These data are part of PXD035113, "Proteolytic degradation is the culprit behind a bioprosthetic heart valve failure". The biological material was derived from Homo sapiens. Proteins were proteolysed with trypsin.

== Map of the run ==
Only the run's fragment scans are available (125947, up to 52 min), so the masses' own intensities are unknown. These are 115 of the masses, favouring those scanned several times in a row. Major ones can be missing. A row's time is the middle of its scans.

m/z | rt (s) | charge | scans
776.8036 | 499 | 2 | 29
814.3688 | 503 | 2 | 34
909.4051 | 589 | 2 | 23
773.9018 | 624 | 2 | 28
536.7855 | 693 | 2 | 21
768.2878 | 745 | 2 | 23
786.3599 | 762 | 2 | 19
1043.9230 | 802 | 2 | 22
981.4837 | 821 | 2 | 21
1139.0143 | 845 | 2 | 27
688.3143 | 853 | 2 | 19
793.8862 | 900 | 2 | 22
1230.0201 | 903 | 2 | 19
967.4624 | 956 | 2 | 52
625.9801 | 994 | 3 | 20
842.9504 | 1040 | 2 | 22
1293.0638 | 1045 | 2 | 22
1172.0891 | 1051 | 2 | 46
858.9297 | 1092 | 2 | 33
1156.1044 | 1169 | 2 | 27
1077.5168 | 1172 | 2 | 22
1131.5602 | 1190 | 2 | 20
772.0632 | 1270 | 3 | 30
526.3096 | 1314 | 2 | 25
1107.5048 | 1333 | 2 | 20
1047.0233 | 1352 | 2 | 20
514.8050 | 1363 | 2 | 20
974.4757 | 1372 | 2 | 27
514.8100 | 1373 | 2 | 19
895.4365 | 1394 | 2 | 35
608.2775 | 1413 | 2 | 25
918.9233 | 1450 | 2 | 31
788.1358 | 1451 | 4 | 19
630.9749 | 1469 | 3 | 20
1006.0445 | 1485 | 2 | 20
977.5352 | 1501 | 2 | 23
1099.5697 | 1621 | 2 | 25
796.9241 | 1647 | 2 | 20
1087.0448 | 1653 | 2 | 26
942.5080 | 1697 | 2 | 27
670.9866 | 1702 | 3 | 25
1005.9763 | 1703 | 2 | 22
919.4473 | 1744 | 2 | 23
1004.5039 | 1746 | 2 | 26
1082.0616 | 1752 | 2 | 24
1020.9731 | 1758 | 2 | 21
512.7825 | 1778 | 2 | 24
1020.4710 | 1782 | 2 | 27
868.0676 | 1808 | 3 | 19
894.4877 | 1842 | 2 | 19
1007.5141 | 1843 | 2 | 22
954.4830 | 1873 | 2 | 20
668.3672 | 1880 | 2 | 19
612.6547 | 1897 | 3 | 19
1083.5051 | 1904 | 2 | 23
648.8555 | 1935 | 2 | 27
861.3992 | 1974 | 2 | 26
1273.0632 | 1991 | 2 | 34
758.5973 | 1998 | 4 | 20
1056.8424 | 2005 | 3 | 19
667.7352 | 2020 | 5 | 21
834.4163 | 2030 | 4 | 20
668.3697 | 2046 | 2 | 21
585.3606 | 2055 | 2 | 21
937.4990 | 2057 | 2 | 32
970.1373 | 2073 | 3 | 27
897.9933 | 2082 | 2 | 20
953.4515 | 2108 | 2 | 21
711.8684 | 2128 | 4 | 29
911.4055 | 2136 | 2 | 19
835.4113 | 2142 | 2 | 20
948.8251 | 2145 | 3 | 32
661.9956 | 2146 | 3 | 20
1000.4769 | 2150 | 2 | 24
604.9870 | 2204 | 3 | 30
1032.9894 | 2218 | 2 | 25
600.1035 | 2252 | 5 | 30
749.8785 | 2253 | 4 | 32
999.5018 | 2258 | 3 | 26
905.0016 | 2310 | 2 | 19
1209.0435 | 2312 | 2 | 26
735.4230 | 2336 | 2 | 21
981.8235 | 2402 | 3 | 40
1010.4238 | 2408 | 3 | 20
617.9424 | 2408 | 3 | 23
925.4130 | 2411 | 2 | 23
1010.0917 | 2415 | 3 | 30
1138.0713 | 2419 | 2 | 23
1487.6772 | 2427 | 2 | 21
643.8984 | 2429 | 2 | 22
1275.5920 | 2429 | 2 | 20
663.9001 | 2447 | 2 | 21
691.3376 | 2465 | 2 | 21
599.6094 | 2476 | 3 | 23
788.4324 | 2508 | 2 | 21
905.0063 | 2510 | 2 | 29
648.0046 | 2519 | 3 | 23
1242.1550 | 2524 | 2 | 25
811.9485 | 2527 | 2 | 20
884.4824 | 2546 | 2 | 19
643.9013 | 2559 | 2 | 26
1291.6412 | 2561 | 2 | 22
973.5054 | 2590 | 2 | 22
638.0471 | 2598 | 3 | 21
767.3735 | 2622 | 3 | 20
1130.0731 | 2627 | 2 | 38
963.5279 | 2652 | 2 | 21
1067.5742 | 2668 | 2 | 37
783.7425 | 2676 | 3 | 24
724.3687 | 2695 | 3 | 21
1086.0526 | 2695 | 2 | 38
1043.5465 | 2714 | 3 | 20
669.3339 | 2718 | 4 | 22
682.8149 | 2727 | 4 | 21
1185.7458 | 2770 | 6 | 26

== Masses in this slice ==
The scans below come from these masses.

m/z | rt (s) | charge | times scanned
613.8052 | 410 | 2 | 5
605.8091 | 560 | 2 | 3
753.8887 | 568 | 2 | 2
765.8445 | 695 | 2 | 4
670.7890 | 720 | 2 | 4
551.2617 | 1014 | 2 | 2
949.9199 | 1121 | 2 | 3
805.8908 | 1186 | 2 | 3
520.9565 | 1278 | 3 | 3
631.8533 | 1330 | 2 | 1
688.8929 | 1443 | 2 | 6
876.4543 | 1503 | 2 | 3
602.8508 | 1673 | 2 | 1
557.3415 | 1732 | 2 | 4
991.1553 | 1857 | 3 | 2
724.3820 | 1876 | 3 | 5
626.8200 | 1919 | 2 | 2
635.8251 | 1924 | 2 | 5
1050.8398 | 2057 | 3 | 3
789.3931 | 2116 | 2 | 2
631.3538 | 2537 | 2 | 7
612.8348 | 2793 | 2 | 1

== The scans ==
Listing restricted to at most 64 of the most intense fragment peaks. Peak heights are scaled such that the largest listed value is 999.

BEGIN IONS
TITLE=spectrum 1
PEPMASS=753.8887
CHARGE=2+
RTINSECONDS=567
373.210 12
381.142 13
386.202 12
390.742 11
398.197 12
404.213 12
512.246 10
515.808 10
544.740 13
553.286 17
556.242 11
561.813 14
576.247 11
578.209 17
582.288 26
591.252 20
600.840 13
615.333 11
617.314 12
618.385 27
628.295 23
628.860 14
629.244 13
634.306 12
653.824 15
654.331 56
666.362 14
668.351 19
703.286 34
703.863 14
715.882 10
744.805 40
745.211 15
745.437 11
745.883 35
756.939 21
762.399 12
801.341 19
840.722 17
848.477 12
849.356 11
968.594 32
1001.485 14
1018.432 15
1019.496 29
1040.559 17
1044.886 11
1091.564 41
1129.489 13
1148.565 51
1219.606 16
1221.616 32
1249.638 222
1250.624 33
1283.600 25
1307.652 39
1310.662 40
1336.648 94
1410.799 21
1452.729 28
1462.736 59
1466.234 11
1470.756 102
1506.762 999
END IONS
Marked peaks: [(618.385, "y5"), (848.477, "y7 +TE"), (1091.564, "y10 +GGE"), (1148.565, "y11 +G"), (1249.638, "y12 +T"), (1336.648, "y13 +S"), (1018.432, "b10"), (398.197, "b4-H2O"), (512.246, "b6-H2O"), (1506.762, "precursor")]
Peptide candidates:
#1 [Carbamidomethyl]-ISTGGGETEETLKK (40%)
#2 something unlisted (60%)

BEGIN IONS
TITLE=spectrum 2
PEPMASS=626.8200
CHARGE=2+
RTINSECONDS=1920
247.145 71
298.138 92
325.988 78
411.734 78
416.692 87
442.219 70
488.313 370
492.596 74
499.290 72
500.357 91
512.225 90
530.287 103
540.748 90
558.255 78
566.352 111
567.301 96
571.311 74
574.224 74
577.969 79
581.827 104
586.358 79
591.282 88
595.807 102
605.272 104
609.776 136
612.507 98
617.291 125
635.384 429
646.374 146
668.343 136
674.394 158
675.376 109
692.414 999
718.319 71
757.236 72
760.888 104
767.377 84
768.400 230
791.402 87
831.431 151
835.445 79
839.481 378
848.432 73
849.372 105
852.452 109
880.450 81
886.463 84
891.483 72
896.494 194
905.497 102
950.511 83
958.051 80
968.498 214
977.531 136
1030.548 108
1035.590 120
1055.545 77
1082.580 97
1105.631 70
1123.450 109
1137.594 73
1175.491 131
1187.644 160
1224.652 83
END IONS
Marked peaks: [(488.313, "y4"), (635.384, "y5 +F"), (692.414, "y6 +G"), (839.481, "y7 +F"), (571.311, "y10++ +TSN"), (674.394, "y6-H2O"), (675.376, "y6-NH3"), (411.734, "y7-NH3++")]
Peptide candidates:
#1 [Glu->pyro-Glu]-ETSNFGFSLLR (85%)
#2 something unlisted (15%)

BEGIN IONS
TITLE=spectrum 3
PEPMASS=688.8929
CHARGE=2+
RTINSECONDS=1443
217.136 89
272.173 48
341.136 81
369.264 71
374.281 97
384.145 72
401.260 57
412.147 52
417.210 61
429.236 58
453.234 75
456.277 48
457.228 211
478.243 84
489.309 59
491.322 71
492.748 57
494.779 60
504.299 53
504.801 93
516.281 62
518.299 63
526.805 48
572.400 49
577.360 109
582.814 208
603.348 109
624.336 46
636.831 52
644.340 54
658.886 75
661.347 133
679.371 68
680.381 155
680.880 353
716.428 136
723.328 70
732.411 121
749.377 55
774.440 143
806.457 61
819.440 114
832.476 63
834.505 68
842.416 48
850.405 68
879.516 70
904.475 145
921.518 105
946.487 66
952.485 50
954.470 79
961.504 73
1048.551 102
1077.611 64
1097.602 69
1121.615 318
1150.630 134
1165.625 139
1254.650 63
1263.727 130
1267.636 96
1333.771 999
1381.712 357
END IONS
Marked peaks: no ion series assigned
Peptide candidates: unidentified

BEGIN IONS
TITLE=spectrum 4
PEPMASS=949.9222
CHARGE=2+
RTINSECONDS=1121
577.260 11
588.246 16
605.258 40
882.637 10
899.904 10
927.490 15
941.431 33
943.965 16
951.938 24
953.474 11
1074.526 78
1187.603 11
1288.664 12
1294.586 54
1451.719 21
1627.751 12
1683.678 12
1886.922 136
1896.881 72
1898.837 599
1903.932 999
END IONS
Marked peaks: [(1294.586, "y11"), (605.258, "b5"), (1683.678, "y14-NH3"), (577.260, "a5"), (1898.837, "precursor")]
Peptide candidates:
#1 TPENYPNAGLTENYC[Carbamidomethyl]R (60%)
#2 something unlisted (40%)

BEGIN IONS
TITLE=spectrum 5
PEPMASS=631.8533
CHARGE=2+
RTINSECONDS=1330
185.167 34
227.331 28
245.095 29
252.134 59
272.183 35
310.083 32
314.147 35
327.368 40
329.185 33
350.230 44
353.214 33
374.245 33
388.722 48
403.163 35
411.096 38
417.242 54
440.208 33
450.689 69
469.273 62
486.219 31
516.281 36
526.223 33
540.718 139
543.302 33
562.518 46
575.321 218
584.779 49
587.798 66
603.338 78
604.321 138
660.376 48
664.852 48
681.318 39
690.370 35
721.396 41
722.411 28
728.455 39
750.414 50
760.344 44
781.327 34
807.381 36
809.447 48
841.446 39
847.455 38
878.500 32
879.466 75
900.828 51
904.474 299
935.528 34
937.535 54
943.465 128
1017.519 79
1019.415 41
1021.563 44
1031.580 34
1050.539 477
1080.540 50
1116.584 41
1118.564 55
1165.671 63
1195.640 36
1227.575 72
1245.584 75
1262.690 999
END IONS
Marked peaks: [(603.338, "y5"), (750.414, "y6 +F"), (935.528, "y7 +K[Carbamidomethyl]"), (1050.539, "y8 +D"), (575.321, "y9++ +V"), (660.376, "b5"), (1017.519, "b8 +LED"), (1116.584, "b9 +V"), (185.167, "a2")]
Peptide candidates:
#1 LVDK[Carbamidomethyl]FLEDVK (50%)
#2 LVD[Carbamidomethyl]KFLEDVK (20%)
#3 something unlisted (30%)
These differ only in where the modification sits.

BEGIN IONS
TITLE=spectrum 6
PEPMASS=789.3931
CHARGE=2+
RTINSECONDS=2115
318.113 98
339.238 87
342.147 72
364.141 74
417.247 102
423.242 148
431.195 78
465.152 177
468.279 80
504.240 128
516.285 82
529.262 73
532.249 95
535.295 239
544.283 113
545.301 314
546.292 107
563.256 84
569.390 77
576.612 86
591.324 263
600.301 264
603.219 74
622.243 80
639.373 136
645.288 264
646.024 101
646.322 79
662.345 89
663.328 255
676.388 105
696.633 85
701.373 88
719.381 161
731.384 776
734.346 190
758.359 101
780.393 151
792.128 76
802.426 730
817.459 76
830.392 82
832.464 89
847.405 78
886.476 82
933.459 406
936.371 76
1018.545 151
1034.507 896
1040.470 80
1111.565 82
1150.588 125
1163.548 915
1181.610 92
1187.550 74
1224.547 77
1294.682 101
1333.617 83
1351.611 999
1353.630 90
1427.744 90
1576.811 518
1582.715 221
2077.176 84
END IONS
Marked peaks: [(417.247, "y3 +EIR"), (545.301, "y4 +Q"), (731.384, "y5 +W"), (802.426, "y6 +A"), (933.459, "y7 +M"), (1034.507, "y8 +T"), (1163.548, "y9 +E"), (1351.611, "y11 +GM"), (544.283, "b5"), (847.405, "b8 +TMA"), (1333.617, "y11-H2O"), (758.359, "b7-H2O"), (516.285, "a5"), (780.393, "precursor-H2O++"), (318.113, "internal GME"), (431.195, "internal LGME")]
Peptide candidates:
#1 LLGMETMAWQEIR (99%)

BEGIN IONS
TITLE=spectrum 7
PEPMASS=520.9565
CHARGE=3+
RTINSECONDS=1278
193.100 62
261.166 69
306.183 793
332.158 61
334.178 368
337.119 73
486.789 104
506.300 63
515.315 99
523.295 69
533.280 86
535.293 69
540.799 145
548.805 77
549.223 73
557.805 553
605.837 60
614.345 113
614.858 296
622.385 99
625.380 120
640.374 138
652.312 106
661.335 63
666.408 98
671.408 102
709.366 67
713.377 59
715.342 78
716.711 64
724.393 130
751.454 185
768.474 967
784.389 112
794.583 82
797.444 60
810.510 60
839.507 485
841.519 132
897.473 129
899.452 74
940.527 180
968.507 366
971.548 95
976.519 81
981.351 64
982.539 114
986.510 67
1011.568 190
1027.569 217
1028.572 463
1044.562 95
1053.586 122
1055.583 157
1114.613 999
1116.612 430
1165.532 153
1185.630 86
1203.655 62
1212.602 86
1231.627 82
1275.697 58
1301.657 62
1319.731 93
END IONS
Marked peaks: no ion series assigned
Peptide candidates: no peptide assigned

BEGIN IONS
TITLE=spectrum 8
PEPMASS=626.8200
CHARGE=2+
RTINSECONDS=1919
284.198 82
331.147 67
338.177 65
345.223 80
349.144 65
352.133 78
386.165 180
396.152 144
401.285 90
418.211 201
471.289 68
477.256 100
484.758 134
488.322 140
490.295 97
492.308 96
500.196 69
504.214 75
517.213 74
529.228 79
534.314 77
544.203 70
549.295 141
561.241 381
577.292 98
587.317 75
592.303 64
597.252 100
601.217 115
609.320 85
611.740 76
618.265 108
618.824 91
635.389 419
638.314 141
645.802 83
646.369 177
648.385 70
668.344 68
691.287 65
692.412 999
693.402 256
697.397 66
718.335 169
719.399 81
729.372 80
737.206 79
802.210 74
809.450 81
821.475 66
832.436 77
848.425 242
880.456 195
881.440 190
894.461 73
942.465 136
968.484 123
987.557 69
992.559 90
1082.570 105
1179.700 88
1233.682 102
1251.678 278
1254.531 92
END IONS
Marked peaks: [(401.285, "y3 +LLR"), (488.322, "y4 +S"), (635.389, "y5 +F"), (692.412, "y6 +G"), (477.256, "y8++ +NF"), (561.241, "b5"), (471.289, "y4-NH3"), (821.475, "y7-H2O"), (396.152, "b4-H2O"), (544.203, "b5-NH3"), (601.217, "b6-NH3")]
Peptide candidates:
#1 ET[Dehydrated]SNFGFSLLR (40%)
#2 E[Dehydrated]TSNFGFSLLR (25%)
#3 ETS[Dehydrated]NFGFSLLR (25%)
These differ only in where the modification sits.

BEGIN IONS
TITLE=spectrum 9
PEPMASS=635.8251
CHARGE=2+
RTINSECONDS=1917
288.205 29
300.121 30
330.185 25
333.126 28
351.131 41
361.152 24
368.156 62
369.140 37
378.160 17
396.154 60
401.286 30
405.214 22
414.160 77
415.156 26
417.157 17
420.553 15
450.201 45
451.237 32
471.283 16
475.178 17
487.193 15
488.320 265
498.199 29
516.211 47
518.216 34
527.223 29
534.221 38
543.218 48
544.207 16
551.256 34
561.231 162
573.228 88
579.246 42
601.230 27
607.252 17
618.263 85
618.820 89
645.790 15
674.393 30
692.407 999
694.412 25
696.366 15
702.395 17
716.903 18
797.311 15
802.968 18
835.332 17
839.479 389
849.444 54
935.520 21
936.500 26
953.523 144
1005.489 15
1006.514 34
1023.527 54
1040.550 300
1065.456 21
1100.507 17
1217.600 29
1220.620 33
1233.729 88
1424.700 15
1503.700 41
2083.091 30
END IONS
Against scan 2, this peptide measures about 18.01 Da heavier. Shared peaks include that scan's y4, y6 and y7.
Marked peaks: [(288.205, "y2 +LR"), (401.286, "y3 +L"), (488.320, "y4 +S"), (692.407, "y6 +GF"), (839.479, "y7 +F"), (953.523, "y8 +N"), (1040.550, "y9 +S"), (579.246, "b5"), (674.393, "y6-H2O"), (935.520, "y8-H2O"), (936.500, "y8-NH3"), (1023.527, "y9-NH3"), (300.121, "b3-H2O"), (414.160, "b4-H2O"), (561.231, "b5-H2O"), (618.263, "b6-H2O"), (405.214, "internal GFSL"), (450.201, "internal TSNF")]
Peptide candidates:
#1 ETSNFGFSLLR (99%)

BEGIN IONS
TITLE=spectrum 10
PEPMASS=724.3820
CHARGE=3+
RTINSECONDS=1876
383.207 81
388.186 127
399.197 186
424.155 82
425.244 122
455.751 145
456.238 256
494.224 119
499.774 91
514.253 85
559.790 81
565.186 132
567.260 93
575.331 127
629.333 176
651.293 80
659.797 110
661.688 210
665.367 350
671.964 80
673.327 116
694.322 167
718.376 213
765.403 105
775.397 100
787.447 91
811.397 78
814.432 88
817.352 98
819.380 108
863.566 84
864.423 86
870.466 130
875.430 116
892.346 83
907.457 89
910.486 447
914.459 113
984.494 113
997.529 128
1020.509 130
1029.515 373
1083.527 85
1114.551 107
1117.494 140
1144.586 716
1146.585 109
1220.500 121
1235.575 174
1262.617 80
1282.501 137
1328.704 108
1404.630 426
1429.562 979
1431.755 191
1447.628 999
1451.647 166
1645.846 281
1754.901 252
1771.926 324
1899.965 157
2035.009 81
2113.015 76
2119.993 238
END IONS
Marked peaks: [(575.331, "y5"), (910.486, "y8 +PTH"), (455.751, "y8++"), (997.529, "y9 +S"), (1144.586, "y10 +F"), (629.333, "y11++ +I"), (1328.704, "y12 +A"), (1771.926, "y16"), (1899.965, "y17 +Q"), (1029.515, "y19++ +GT"), (914.459, "b9"), (1754.901, "y16-NH3"), (1020.509, "y19-H2O++"), (718.376, "precursor-H2O+++")]
Peptide candidates:
#1 IGTQQDSIAIFSPTHGMVIR (90%)

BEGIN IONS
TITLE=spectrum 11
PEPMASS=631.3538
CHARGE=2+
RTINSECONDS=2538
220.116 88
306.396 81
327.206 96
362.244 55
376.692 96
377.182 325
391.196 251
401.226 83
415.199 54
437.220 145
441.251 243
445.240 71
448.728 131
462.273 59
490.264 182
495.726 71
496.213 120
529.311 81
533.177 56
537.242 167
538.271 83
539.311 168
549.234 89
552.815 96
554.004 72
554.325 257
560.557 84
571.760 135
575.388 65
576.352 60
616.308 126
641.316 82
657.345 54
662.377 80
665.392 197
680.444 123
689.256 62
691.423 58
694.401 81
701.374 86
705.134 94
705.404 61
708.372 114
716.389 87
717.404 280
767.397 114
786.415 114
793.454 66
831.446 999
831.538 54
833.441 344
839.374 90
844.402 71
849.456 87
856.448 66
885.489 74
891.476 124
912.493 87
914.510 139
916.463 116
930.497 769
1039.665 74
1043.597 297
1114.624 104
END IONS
Marked peaks: [(441.251, "y3 +FFK"), (554.325, "y4 +I"), (717.404, "y5 +Y"), (831.446, "y6 +N"), (930.497, "y7 +V"), (1043.597, "y8 +L"), (1114.624, "y9 +A"), (708.372, "b6"), (327.206, "internal LVN"), (377.182, "internal VNY"), (391.196, "internal NYI"), (490.264, "internal LVNY"), (538.271, "internal NYIF")]
Peptide candidates:
#1 FALVNYIFFK (99%)

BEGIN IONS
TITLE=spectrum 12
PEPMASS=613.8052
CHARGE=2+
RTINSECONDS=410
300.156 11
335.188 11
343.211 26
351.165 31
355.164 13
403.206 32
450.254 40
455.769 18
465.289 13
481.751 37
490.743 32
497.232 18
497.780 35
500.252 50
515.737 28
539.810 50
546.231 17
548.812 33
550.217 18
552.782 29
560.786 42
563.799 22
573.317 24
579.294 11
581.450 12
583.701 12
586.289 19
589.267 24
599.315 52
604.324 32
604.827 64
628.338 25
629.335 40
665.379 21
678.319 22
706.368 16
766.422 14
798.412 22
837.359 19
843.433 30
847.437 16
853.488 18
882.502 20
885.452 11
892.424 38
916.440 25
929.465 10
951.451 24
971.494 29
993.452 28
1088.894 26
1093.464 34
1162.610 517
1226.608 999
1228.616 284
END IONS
Marked peaks: [(335.188, "y3 +TSK"), (343.211, "b3 +SRV"), (678.319, "b6 +TM[Oxidation]S"), (892.424, "b8 +VD"), (993.452, "b9 +T"), (497.232, "b9++"), (929.465, "b9-CH4SO")]
Peptide candidates:
#1 SRVTM[Oxidation]SVDTSK (90%)

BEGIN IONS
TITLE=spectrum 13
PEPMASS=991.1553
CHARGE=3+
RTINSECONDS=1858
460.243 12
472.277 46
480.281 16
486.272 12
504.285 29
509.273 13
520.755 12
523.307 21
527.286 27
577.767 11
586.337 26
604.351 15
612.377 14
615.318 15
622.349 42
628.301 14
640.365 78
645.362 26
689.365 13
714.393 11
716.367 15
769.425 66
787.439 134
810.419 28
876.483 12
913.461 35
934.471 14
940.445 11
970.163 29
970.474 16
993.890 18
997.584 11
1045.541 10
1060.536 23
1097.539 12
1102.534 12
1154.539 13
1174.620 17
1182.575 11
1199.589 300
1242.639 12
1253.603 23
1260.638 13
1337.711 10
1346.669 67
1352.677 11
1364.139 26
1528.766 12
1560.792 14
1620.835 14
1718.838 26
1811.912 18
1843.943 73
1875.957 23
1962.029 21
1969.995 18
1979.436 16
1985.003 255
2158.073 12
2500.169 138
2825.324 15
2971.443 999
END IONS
Marked peaks: [(472.277, "y4"), (940.445, "y8"), (1154.539, "y10 +DV"), (577.767, "y10++"), (1253.603, "y11 +V"), (1352.677, "y12 +V"), (1811.912, "y16"), (934.471, "b8"), (1718.838, "b15"), (2500.169, "b22"), (2825.324, "b25 +PEV"), (1182.575, "y21-H2O++"), (769.425, "b7-CH4SO"), (2971.443, "precursor")]
Peptide candidates:
#1 DTLM[Oxidation]ISRTPEVTC[Carbamidomethyl]VVVDVSHEDPEVK (90%)

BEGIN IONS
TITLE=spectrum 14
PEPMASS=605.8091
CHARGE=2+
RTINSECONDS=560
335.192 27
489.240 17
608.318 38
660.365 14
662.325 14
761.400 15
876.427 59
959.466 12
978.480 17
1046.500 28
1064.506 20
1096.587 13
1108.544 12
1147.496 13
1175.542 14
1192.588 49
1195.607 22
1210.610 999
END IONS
Relative to scan 12, the neutral mass is about 15.99 Da lighter. Shared peaks include scan 12's y3. Shifted by that mass, divided by the ion's charge: that scan's b6 to 662.325, b8 to 876.427, b9++ to 489.240.
Marked peaks: [(335.192, "y3 +TSK"), (662.325, "b6"), (761.400, "b7 +V"), (876.427, "b8 +D"), (489.240, "b9++ +T"), (1064.506, "b10 +S"), (959.466, "b9-H2O"), (1046.500, "b10-H2O"), (1210.610, "precursor")]
Peptide candidates:
#1 SRVTMSVDTSK (90%)

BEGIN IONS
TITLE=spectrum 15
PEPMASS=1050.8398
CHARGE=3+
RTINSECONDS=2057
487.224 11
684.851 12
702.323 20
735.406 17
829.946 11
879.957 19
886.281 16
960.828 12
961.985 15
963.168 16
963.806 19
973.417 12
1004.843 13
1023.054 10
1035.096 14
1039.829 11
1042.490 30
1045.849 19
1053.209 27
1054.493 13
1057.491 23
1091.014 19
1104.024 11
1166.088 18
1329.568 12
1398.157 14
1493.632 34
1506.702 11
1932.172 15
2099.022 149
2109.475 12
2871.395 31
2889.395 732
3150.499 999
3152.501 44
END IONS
Marked peaks: no ion series assigned
Peptide candidates: not identified

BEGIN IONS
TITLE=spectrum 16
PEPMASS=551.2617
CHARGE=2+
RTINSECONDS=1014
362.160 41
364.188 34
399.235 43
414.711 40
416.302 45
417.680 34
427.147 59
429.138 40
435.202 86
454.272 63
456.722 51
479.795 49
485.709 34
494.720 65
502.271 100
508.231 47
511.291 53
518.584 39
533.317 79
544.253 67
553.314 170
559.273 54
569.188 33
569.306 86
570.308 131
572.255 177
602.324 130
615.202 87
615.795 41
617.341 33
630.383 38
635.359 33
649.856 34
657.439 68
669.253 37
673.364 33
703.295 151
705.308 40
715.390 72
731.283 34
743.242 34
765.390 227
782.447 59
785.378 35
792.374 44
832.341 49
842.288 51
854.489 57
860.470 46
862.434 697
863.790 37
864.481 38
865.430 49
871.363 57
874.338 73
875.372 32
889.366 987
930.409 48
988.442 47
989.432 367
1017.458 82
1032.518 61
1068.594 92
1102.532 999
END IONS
Marked peaks: [(435.202, "y3 +C[Carbamidomethyl]QK"), (572.255, "y4 +H"), (703.295, "y5 +M"), (832.341, "y6 +E"), (889.366, "y7 +G"), (988.442, "y8 +V"), (494.720, "y8++"), (871.363, "y7-H2O"), (485.709, "y8-H2O++"), (429.138, "internal MHC[Carbamidomethyl]")]
Peptide candidates:
#1 LVGEMHC[Carbamidomethyl]QK (99%)

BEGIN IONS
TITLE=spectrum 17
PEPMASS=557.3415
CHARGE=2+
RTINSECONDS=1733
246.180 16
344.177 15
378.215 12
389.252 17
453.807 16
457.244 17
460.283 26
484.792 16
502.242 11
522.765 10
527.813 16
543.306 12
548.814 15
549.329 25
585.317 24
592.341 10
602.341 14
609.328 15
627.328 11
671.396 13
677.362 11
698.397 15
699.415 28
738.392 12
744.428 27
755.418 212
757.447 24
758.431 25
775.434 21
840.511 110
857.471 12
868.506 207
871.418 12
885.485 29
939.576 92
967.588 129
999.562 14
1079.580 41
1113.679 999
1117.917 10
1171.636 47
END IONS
Marked peaks: [(246.180, "y2 +VK"), (585.317, "b4"), (698.397, "b5 +L"), (868.506, "b7 +VA"), (967.588, "b8 +V"), (840.511, "a7"), (939.576, "a8"), (1113.679, "precursor")]
Peptide candidates:
#1 LREWLVAVK (95%)

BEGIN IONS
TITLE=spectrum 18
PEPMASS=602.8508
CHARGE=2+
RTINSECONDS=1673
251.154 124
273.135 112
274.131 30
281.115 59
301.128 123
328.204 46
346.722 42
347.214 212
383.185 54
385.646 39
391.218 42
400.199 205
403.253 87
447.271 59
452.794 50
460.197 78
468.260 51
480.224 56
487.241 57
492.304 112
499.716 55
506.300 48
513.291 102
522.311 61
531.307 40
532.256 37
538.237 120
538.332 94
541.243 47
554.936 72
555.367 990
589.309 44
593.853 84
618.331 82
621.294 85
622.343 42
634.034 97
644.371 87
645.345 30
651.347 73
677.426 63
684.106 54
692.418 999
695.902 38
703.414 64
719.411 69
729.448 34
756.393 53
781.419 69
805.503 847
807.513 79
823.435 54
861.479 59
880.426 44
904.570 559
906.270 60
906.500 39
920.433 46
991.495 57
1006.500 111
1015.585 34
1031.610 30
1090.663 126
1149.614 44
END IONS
Marked peaks: [(555.367, "y5"), (692.418, "y6 +H"), (805.503, "y7 +I"), (403.253, "y7++"), (904.570, "y8 +V"), (452.794, "y8++"), (1090.663, "y9 +W"), (301.128, "b2 +[Carbamidomethyl]-GW"), (400.199, "b3 +V"), (513.291, "b4 +I"), (328.204, "y3-NH3"), (538.332, "y5-NH3"), (273.135, "a2"), (593.853, "precursor-H2O++"), (447.271, "internal VIHP")]
Peptide candidates:
#1 [Carbamidomethyl]-GWVIHPLGLR (75%)
#2 something unlisted (25%)

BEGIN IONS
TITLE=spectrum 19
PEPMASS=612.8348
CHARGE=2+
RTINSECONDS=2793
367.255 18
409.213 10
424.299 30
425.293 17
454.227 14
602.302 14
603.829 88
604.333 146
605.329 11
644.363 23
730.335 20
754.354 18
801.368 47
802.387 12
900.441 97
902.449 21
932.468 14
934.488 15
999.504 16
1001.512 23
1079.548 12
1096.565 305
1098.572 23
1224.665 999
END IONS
Marked peaks: [(454.227, "y4"), (730.335, "y6 +EF"), (801.368, "y7 +A"), (900.441, "y8 +V"), (999.504, "y9 +V"), (1096.565, "y10 +P"), (424.299, "b4"), (934.488, "b8"), (1079.548, "y10-NH3"), (603.829, "precursor-H2O++"), (604.333, "precursor-NH3++")]
Peptide candidates:
#1 KPVVAEFYGSK (99%)

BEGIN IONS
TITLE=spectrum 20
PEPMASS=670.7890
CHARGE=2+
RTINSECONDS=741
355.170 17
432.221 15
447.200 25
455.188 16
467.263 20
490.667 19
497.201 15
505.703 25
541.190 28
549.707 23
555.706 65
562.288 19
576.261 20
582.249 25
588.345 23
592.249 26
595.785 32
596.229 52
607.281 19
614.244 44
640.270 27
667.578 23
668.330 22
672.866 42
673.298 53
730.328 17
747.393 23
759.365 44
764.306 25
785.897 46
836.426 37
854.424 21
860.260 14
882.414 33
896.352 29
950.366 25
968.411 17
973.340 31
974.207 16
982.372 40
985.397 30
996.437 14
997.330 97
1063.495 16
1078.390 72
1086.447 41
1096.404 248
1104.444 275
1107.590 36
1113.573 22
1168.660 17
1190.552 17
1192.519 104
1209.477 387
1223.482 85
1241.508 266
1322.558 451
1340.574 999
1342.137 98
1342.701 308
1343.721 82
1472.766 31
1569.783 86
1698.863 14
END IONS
Marked peaks: [(1104.444, "y9"), (1241.508, "y10 +H"), (1096.404, "b9"), (1209.477, "b10 +L"), (985.397, "y8-H2O"), (1086.447, "y9-H2O"), (1223.482, "y10-H2O"), (1078.390, "b9-H2O"), (596.229, "b10-H2O++"), (1340.574, "precursor")]
Peptide candidates:
#1 VHTEC[Carbamidomethyl]C[Carbamidomethyl]HGDLL (55%)
#2 something unlisted (45%)

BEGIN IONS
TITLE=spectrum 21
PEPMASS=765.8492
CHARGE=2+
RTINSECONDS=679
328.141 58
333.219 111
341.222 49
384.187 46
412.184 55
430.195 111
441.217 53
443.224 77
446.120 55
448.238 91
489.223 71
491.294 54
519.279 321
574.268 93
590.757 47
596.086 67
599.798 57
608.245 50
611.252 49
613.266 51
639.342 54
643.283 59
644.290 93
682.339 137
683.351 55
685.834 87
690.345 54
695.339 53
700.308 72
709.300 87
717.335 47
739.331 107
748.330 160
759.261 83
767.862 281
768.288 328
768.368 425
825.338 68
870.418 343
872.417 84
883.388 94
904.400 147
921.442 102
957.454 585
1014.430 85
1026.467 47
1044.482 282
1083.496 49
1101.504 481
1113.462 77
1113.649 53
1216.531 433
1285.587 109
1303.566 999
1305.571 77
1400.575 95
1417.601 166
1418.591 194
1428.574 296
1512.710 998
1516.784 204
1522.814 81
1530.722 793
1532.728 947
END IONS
Marked peaks: [(333.219, "y3 +SVK"), (448.238, "y4 +D"), (519.279, "y5 +A"), (682.339, "y6 +Y"), (870.418, "y8 +TS"), (957.454, "y9 +S"), (1044.482, "y10 +S"), (1101.504, "y11 +G"), (1216.531, "y12 +D"), (1303.566, "y13 +S"), (1417.601, "y14 +N"), (709.300, "y14++"), (430.195, "b4"), (1026.467, "y10-H2O"), (1083.496, "y11-H2O"), (643.283, "y13-H2O++"), (1400.575, "y14-NH3"), (700.308, "y14-H2O++"), (412.184, "b4-H2O")]
Peptide candidates:
#1 INSDGSSTSYADSVK (99%)

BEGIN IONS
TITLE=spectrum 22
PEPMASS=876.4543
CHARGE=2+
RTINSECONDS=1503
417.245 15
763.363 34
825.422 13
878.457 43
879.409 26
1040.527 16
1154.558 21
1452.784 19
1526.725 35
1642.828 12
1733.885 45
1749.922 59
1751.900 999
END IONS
Marked peaks: [(417.245, "y3 +ELR"), (1040.527, "y8"), (1154.558, "y9 +N"), (763.363, "y13++"), (1751.900, "precursor")]
Peptide candidates:
#1 ILAGDKNYITMDELR (90%)

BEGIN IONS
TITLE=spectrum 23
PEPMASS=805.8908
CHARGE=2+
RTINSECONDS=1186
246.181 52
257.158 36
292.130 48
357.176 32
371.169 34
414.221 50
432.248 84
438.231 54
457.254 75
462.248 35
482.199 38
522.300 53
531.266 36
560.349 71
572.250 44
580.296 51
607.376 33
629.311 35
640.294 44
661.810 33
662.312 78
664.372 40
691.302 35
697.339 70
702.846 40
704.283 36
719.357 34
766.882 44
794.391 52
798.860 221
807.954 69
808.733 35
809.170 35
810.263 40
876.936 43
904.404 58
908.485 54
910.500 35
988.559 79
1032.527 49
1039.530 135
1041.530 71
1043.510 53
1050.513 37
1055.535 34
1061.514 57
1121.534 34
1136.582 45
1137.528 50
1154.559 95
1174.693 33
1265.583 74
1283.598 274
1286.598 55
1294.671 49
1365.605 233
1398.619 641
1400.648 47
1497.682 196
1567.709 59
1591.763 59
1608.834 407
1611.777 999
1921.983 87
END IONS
Marked peaks: [(246.181, "y2 +VK"), (432.248, "y4 +AD"), (560.349, "y5 +K"), (908.485, "y8 +NSF"), (1039.530, "y9 +M"), (1154.559, "y10 +D"), (1283.598, "y11 +E"), (1398.619, "y12 +D"), (1497.682, "y13 +V"), (572.250, "b5"), (1365.605, "b12"), (1137.528, "y10-NH3"), (1265.583, "y11-H2O"), (691.302, "y12-NH3++")]
Peptide candidates:
#1 LVDEDMNSFKADVK (99%)

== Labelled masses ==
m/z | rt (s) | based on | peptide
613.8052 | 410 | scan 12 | SRVTM[Oxidation]SVDTSK
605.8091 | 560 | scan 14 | SRVTMSVDTSK
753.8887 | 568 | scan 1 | [Carbamidomethyl]-ISTGGGETEETLKK (only a guess)
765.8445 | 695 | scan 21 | INSDGSSTSYADSVK
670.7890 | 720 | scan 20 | VHTEC[Carbamidomethyl]C[Carbamidomethyl]HGDLL (uncertain)
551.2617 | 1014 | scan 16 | LVGEMHC[Carbamidomethyl]QK
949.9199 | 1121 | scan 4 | TPENYPNAGLTENYC[Carbamidomethyl]R (uncertain)
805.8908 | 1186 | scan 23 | LVDEDMNSFKADVK
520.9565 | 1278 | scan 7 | unlabelled
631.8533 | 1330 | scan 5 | LVDK[Carbamidomethyl]FLEDVK (uncertain)
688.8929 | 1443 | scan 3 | unlabelled
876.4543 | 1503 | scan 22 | ILAGDKNYITMDELR
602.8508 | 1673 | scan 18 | [Carbamidomethyl]-GWVIHPLGLR (uncertain)
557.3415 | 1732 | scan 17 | LREWLVAVK
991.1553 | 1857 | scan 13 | DTLM[Oxidation]ISRTPEVTC[Carbamidomethyl]VVVDVSHEDPEVK
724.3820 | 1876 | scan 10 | IGTQQDSIAIFSPTHGMVIR
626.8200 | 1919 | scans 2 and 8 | [Glu->pyro-Glu]-ETSNFGFSLLR
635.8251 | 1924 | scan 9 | ETSNFGFSLLR
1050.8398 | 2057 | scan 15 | unlabelled
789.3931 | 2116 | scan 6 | LLGMETMAWQEIR
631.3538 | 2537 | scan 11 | FALVNYIFFK
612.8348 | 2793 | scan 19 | KPVVAEFYGSK